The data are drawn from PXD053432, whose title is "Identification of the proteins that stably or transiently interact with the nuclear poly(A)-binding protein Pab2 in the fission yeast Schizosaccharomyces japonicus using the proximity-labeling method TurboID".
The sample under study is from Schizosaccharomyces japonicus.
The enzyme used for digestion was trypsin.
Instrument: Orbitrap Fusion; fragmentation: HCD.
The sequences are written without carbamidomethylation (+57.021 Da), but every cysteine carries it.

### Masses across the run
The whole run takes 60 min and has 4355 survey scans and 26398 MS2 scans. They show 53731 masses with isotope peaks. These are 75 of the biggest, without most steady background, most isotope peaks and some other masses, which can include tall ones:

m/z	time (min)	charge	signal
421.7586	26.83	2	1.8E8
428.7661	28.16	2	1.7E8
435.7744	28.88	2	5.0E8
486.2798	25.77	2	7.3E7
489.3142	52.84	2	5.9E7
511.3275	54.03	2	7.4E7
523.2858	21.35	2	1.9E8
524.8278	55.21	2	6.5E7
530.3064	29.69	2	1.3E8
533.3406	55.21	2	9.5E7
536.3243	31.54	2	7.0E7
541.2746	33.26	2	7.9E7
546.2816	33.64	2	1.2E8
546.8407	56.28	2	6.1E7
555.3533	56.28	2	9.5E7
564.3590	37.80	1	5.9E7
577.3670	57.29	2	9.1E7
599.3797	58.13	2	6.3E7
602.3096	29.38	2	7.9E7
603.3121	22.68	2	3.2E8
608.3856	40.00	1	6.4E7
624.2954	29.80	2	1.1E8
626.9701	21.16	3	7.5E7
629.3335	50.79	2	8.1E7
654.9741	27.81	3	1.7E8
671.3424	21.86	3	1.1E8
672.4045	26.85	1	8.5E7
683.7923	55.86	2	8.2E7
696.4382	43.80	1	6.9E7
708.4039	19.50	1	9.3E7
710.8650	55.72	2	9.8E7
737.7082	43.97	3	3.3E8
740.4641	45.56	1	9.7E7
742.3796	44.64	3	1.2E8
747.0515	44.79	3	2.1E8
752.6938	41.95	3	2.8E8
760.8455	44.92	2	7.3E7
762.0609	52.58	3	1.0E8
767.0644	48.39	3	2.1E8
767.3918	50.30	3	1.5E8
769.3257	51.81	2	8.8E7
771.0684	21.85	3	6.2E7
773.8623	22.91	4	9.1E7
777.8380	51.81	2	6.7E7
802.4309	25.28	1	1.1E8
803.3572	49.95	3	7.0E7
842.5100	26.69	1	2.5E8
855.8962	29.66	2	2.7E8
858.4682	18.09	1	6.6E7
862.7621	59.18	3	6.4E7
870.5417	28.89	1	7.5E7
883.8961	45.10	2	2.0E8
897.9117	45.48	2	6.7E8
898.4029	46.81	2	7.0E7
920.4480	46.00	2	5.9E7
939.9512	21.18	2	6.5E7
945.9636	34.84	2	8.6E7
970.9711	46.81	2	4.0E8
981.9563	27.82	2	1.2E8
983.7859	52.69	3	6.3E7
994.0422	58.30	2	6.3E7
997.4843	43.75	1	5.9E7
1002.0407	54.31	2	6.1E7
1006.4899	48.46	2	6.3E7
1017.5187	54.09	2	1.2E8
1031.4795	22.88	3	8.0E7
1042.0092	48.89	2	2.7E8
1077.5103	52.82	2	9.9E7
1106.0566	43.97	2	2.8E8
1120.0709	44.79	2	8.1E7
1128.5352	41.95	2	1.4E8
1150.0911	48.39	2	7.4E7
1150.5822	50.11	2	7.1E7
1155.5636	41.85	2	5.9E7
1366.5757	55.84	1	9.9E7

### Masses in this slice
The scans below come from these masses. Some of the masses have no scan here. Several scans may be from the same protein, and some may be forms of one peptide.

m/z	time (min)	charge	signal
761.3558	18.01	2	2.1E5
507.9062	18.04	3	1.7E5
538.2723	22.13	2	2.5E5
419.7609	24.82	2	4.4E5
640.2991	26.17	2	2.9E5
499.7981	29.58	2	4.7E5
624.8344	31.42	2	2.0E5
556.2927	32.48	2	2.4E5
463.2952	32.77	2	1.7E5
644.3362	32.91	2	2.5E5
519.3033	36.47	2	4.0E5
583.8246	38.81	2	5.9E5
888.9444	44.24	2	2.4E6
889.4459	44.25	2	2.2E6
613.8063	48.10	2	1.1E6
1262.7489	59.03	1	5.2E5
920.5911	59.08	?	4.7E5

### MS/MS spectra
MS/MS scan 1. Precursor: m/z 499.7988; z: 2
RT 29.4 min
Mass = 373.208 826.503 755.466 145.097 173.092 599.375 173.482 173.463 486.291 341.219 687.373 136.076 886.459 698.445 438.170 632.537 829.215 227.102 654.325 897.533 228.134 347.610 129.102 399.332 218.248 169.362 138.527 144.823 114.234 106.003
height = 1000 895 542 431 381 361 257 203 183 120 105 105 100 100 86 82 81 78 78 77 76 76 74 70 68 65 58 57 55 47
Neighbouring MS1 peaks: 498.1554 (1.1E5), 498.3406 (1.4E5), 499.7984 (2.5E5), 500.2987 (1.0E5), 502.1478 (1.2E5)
Labelled peaks:
ion	m/z
y(1)-18	129.10
a(2)	145.10
b(2)	173.09
internal-PE	227.10
internal-AGV	228.13
internal-AGVL	341.22
y(3)	373.21
y(4)	486.29
y(5)	599.38
y(6)	698.45
y(7)	755.47
y(8)	826.50
y(9)	897.53
Ranked matches:
1) TAAGVLLPEK [firm, 99%]
Source protein: Hsp10-like protein (hsp10, B6JYM1)

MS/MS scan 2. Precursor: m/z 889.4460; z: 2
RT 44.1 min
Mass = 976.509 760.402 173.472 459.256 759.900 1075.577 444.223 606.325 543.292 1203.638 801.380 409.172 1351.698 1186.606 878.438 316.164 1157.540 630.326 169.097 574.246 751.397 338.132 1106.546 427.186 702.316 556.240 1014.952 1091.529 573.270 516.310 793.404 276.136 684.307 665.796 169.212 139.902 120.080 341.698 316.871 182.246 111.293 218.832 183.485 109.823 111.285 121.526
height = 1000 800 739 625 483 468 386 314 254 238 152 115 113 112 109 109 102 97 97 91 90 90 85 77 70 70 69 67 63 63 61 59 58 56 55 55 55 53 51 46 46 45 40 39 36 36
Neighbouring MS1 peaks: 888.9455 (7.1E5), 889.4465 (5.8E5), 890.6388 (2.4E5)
Labelled peaks:
ion	m/z
F immonium	120.08
internal-PA	169.10
internal-FQ	276.14
internal-PAF	316.16
b(3)-18	338.13
b(4)-18	409.17
b(4)	427.19
internal-PAFQ	444.22
y(4)	459.26
internal-PAFQV	543.29
b(5)-18	556.24
b(5)	574.25
y(5)	606.33
internal-PAFQVS	630.33
b(6)	702.32
y(14)^2	759.90
y(14)^2 isotope	760.40
b(7)	801.38
y(9)	976.51
y(10)	1075.58
y(11)-17	1186.61
y(11)	1203.64
Ranked matches:
1) EEPAFQVSPSVFPSQK selected as M+1 [good, 90%]
Source protein: RNA-binding protein (dri1, B6K2B3)

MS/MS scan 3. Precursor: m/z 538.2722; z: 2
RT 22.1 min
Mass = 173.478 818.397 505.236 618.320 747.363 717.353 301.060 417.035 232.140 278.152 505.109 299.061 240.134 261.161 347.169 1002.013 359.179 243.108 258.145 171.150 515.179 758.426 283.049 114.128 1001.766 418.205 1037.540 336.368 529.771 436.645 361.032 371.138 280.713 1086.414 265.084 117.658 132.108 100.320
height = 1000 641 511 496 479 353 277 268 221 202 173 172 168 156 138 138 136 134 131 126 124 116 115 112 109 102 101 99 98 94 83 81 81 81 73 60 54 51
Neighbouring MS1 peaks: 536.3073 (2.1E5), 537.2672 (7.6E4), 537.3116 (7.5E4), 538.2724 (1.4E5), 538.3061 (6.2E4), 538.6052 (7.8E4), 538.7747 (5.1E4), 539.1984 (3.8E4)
Labelled peaks:
ion	m/z
y(2)	232.14
b(3)-18	240.13
b(3)	258.15
y(3)	347.17
y(4)	418.21
y(5)	505.24
y(6)	618.32
y(7)	747.36
y(8)	818.40
Ranked matches:
1) ASVAELSAN(deam)GR [firm, 99%]
Source protein: RNA-binding protein (dri1, B6K2B3)

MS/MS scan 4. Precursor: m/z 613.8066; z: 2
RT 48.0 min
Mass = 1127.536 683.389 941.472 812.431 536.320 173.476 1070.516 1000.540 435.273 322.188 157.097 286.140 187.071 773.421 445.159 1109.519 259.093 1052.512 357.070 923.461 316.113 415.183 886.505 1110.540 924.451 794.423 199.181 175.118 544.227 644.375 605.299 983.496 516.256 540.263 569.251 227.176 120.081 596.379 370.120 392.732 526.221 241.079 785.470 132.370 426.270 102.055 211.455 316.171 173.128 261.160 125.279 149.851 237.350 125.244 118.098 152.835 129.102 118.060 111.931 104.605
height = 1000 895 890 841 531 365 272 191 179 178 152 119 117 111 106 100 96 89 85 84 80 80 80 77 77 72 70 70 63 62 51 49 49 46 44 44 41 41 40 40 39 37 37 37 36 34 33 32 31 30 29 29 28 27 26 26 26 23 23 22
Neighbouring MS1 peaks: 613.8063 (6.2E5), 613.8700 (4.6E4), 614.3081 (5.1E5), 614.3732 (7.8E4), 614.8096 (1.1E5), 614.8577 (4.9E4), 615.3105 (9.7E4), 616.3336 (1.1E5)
Labelled peaks:
ion	m/z
E immonium	102.06
F immonium	120.08
a(2)	129.10
b(2)	157.10
y(1)	175.12
internal-GE	187.07
internal-EE	259.09
internal-LF	261.16
b(3)	286.14
internal-GEE	316.11
y(2)	322.19
b(4)	415.18
y(3)	435.27
internal-GEEE	445.16
b(5)-18	526.22
y(4)	536.32
b(5)	544.23
precursor-17^2	605.30
y(5)	683.39
y(6)-18	794.42
y(6)	812.43
y(7)-18	923.46
y(7)-17	924.45
y(7)	941.47
y(8)	1070.52
y(9)-18	1109.52
y(9)	1127.54
Ranked matches:
1) VGEEEFTLFR [firm, 99%]
Source protein: Hsp10-like protein (hsp10, B6JYM1)
Probably co-isolated: LINLEQELVR, 2+, precursor 613.86. Ions: b(2) 227.18, y(5) 644.38, y(6) 773.42, y(7) 886.51, y(8) 1000.54

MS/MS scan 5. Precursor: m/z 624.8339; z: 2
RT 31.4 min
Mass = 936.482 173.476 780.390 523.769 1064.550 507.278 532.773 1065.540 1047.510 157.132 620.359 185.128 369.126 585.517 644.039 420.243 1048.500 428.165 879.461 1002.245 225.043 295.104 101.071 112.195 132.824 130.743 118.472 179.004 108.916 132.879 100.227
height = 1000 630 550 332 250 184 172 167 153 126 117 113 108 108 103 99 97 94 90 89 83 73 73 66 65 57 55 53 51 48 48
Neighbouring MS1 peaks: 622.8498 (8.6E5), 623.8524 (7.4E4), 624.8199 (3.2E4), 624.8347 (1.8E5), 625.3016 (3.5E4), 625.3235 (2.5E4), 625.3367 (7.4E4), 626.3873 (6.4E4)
Labelled peaks:
ion	m/z
Q immonium	101.07
a(2)	157.13
b(2)	185.13
y(4)	420.24
y(5)	507.28
y(10)-18^2	523.77
y(10)^2	532.77
y(6)	620.36
y(7)	780.39
y(8)	879.46
y(9)	936.48
y(10)-17	1047.51
y(10)	1064.55
Ranked matches:
1) ALQGVCLSSSVK [firm, 99%]
Source protein: RNA-binding protein Scw1 (scw1, B6K0J7)

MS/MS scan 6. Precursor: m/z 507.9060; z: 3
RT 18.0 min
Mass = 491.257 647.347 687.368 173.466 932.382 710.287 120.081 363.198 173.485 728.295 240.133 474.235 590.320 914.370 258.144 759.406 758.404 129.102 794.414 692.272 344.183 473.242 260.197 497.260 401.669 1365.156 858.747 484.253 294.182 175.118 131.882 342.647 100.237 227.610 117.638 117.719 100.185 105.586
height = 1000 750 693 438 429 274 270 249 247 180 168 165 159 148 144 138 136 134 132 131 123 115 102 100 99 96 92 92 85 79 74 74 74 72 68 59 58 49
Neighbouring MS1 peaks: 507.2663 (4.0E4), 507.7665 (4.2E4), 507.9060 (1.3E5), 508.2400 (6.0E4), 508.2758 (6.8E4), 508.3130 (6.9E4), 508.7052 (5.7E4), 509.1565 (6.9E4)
Labelled peaks:
ion	m/z
F immonium	120.08
y(1)	175.12
y(3)	363.20
y(4)-18	473.24
y(4)-17	474.24
y(4)	491.26
y(5)	590.32
y(6)	647.35
b(9)-18	710.29
b(9)	728.30
y(7)	794.41
b(11)-18	914.37
b(11)	932.38
Ranked matches:
1) SGGGHSASSFGVQTSR [good, 90%]
Source protein: RNA-binding protein (dri1, B6K2B3)

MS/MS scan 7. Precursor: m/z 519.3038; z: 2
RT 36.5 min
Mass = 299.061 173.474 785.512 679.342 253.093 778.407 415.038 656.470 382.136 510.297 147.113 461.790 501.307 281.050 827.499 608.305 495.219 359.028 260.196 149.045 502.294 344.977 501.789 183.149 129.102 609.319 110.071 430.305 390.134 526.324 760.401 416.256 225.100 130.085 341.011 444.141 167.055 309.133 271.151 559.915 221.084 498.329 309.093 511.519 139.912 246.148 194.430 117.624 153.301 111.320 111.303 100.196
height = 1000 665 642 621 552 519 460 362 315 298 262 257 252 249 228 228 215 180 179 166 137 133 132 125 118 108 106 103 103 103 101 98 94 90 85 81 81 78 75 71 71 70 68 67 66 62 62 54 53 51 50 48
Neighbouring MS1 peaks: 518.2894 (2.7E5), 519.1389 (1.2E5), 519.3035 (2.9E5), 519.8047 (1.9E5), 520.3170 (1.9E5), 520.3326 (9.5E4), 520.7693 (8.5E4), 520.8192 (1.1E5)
Labelled peaks:
ion	m/z
H immonium	110.07
y(1)-18	129.10
y(1)-17	130.09
y(1)	147.11
a(2)	225.10
b(2)	253.09
y(2)	260.20
b(3)	382.14
y(4)	430.31
y(8)^2	461.79
b(4)	495.22
precursor-18^2	510.30
b(5)	608.31
y(6)	656.47
b(6)	679.34
b(7)-18	760.40
b(7)	778.41
y(7)	785.51
Ranked matches:
1) DHELLAVIK [firm, 99%]
Source protein: Hsp10-like protein (hsp10, B6JYM1)

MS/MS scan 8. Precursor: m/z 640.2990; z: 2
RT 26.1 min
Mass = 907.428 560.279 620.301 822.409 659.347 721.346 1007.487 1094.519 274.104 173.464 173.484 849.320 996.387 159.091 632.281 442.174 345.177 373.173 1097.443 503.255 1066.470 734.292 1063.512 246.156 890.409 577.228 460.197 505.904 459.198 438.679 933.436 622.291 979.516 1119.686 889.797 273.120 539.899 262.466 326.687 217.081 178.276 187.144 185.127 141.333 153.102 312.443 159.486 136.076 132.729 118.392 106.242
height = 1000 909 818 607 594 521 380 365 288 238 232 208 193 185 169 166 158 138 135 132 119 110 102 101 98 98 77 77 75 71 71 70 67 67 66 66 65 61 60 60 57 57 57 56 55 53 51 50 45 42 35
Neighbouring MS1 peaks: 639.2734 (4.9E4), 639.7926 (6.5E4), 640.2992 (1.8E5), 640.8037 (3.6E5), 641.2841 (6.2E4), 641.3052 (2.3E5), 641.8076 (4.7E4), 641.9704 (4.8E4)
Labelled peaks:
ion	m/z
W immonium	159.09
b(2)	217.08
b(3)	274.10
a(4)	345.18
b(4)	373.17
y(6)	620.30
y(7)	721.35
y(8)-17	890.41
y(8)	907.43
y(10)	1063.51
Ranked matches:
1) TDGVWTPSSSSR [good, 90%]
Source protein: RNA-binding protein Scw1 (scw1, B6K0J7)
Probably co-isolated: LATFDDDEEAR, 2+, precursor 641.28. Ions: b(2) 185.13, y(2) 246.16, y(6) 734.29, y(7) 849.32, y(8) 996.39, y(9) 1097.44

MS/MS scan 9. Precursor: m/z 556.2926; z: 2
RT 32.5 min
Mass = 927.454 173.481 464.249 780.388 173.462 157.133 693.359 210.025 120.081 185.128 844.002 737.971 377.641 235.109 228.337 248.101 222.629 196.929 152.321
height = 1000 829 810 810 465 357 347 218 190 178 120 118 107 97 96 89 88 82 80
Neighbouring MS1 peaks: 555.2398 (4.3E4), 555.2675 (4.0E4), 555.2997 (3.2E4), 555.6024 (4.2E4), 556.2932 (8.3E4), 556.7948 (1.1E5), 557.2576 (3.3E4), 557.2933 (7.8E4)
Labelled peaks:
ion	m/z
F immonium	120.08
a(2)	157.13
b(2)	185.13
internal-FS	235.11
y(4)	464.25
y(6)	693.36
y(7)	780.39
y(8)	927.45
Ranked matches:
1) ALFSTQPGYK [good, 90%]
Source protein: RNA-binding protein Scw1 (scw1, B6K0J7)

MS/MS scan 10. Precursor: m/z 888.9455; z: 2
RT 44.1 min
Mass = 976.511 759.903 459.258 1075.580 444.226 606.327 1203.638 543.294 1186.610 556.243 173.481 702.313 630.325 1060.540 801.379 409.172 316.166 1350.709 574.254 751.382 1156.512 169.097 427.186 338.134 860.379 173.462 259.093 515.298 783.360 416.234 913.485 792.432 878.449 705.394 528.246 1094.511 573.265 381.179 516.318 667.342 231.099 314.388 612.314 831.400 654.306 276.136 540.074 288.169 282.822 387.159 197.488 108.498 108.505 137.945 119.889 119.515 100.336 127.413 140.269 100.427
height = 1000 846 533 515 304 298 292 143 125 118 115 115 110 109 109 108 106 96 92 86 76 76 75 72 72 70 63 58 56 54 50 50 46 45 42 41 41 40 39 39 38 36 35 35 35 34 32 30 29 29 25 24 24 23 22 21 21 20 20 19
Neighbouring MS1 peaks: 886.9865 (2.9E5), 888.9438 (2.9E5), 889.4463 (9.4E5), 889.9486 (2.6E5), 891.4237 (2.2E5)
Labelled peaks:
ion	m/z
internal-PA	169.10
a(2)	231.10
b(2)	259.09
internal-FQ	276.14
internal-PAF	316.17
b(3)-18	338.13
b(4)-18	409.17
b(4)	427.19
internal-PAFQ	444.23
y(4)	459.26
internal-PAFQV	543.29
b(5)-18	556.24
b(5)	574.25
y(5)	606.33
internal-PAFQVS	630.33
y(12)-17^2	667.34
b(6)	702.31
y(6)	705.39
y(14)^2	759.90
y(7)	792.43
b(7)	801.38
y(9)	976.51
y(10)	1075.58
y(11)-17	1186.61
y(11)	1203.64
y(12)	1350.71
Ranked matches:
1) EEPAFQVSPSVFPSQK [firm, 99%]
Source protein: RNA-binding protein (dri1, B6K2B3)

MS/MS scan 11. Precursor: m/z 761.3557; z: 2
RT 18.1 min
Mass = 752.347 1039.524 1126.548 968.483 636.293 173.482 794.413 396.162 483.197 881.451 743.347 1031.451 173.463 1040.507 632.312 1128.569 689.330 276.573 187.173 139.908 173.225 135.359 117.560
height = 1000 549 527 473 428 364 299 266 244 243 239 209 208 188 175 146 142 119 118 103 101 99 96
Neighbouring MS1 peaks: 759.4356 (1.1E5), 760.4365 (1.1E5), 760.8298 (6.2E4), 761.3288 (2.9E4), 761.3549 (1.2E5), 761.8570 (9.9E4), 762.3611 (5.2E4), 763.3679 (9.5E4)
Labelled peaks:
ion	m/z
b(5)	396.16
b(6)	483.20
y(12)^2	632.31
y(14)^2	689.33
precursor-18^2	752.35
y(7)	794.41
y(8)	881.45
y(9)	968.48
b(12)	1031.45
y(10)	1039.52
y(11)	1126.55
Ranked matches:
1) SGGGHSASSFGVQTSR [firm, 99%]
Source protein: RNA-binding protein (dri1, B6K2B3)

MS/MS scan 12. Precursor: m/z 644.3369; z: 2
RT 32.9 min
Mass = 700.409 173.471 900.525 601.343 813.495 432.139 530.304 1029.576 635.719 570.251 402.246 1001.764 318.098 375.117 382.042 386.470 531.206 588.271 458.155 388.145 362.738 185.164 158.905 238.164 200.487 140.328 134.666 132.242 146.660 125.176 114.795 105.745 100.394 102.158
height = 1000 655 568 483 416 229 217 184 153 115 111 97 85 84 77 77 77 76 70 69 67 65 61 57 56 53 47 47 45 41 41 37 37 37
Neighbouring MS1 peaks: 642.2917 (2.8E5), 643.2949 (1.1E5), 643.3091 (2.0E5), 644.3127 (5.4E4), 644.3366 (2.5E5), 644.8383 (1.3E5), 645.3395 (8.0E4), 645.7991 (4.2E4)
Labelled peaks:
ion	m/z
b(4)	388.15
y(3)	402.25
b(5)-17	458.16
y(4)	530.30
b(6)-18	570.25
y(5)	601.34
y(6)	700.41
y(7)	813.50
y(8)	900.53
y(9)	1029.58
Ranked matches:
1) SGNESIVAQLNR [firm, 99%]
Source protein: DNA-directed RNA polymerase I complex subunit Ker1 (ker1, B6K0T8)

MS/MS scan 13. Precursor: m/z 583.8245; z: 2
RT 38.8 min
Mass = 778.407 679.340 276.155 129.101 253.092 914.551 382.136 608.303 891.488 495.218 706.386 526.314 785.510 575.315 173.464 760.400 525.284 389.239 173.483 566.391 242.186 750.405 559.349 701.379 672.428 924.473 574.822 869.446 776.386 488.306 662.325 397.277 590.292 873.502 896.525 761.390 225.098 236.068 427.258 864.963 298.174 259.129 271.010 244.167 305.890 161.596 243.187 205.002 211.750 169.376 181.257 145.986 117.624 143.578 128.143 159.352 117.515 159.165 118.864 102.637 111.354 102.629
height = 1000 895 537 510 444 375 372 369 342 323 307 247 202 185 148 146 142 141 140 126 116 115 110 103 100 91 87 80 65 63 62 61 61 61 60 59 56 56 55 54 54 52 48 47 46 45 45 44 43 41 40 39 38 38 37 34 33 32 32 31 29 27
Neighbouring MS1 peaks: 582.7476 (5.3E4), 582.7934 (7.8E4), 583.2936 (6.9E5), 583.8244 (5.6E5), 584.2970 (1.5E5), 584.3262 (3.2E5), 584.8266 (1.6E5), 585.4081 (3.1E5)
Against scan 7, this peptide measures about 129.04 Da heavier. Recurring here: that scan's b(2), b(3), b(4), b(5), b(6) and b(7). Shifted by that mass: scan 7's y(1) to 276.16 (y(2) here), y(2) to 389.24 (y(3) here), y(4) to 559.35 (y(5) here), y(6) to 785.51 (y(7) here), y(7) to 914.55 (y(8) here).
Labelled peaks:
ion	m/z
a(2)	225.10
internal-IK	242.19
b(2)	253.09
y(2)-17	259.13
y(2)	276.16
b(3)	382.14
y(3)	389.24
internal-LLAV	397.28
y(4)	488.31
b(4)	495.22
y(9)^2	526.31
y(5)	559.35
precursor-18^2	574.82
precursor-17^2	575.32
b(5)-18	590.29
b(5)	608.30
y(6)	672.43
b(6)	679.34
b(7)-18	760.40
b(7)	778.41
y(7)	785.51
b(8)	891.49
y(8)	914.55
Ranked matches:
1) DHELLAVIKE [firm, 99%]
Source protein: Hsp10-like protein (hsp10, B6JYM1)

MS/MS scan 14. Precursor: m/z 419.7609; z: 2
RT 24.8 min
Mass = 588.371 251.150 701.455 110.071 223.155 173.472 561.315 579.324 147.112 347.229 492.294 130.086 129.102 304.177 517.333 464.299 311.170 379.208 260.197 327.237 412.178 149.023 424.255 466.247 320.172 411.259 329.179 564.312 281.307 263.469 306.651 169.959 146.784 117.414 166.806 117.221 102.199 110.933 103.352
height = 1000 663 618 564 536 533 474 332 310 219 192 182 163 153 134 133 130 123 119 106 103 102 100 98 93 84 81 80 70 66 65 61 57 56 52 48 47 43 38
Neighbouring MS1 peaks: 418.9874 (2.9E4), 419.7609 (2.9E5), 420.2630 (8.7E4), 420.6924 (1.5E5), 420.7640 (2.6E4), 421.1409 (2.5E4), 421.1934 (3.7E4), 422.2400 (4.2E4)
Labelled peaks:
ion	m/z
H immonium	110.07
y(1)-18	129.10
y(1)-17	130.09
y(1)	147.11
a(2)	223.16
b(2)	251.15
y(2)	260.20
b(3)-18	304.18
internal-AGIS	329.18
y(3)	347.23
b(4)	379.21
a(5)	464.30
b(5)	492.29
y(5)	517.33
b(6)-18	561.32
b(6)	579.32
y(6)	588.37
y(7)	701.46
Ranked matches:
1) HLAGISLK [firm, 99%]
Source protein: RNA-binding protein (dri1, B6K2B3)

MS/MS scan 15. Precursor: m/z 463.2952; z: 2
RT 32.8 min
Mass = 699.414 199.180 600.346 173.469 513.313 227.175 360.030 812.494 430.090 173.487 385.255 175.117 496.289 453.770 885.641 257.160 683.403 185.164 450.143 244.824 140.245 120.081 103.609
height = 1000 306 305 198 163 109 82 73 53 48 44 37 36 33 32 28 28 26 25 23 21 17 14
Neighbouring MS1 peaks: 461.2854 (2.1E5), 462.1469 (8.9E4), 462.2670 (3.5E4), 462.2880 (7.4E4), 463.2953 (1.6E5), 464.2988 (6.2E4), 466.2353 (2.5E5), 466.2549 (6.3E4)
Labelled peaks:
ion	m/z
y(1)	175.12
a(2)	199.18
b(2)	227.18
y(4)^2	257.16
y(4)-17	496.29
y(4)	513.31
y(5)	600.35
y(6)	699.41
y(7)	812.49
Ranked matches:
1) IIVSPLQR [firm, 99%]
Source protein: Phosphoglycerate mutase (SJAG_03759, B6K2W0)

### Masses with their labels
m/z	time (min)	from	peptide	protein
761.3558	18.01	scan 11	SGGGHSASSFGVQTSR	dri1
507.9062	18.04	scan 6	SGGGHSASSFGVQTSR	dri1
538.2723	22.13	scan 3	ASVAELSAN(deam)GR	dri1
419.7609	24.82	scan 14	HLAGISLK	dri1
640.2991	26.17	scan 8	TDGVWTPSSSSR	scw1
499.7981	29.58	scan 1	TAAGVLLPEK	hsp10
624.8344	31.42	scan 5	ALQGVCLSSSVK	scw1
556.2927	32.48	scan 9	ALFSTQPGYK	scw1
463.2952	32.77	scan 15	IIVSPLQR	Phosphoglycerate mutase (B6K2W0)
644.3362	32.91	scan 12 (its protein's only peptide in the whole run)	SGNESIVAQLNR	ker1 (rests on one peptide)
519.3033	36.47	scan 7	DHELLAVIK	hsp10
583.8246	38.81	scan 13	DHELLAVIKE	hsp10
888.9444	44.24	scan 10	EEPAFQVSPSVFPSQK	dri1
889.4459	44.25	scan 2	EEPAFQVSPSVFPSQK selected as M+1	dri1
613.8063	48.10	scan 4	VGEEEFTLFR	hsp10
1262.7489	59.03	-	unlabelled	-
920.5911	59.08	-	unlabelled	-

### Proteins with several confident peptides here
- Scans 1, 4, 7 and 13: 4 peptides of Hsp10-like protein (hsp10, B6JYM1). These scans cover residues 29-38 and 85-104 of its 104 residues.
- Scans 2, 3, 6, 10, 11 and 14: 4 peptides of RNA-binding protein (dri1, B6K2B3). These scans cover residues 545-560, 649-672 and 674-684 of its 686 residues.
- Scans 5, 8 and 9: 3 peptides of RNA-binding protein Scw1 (scw1, B6K0J7). These scans cover residues 290-301, 456-465 and 494-505 of its 565 residues.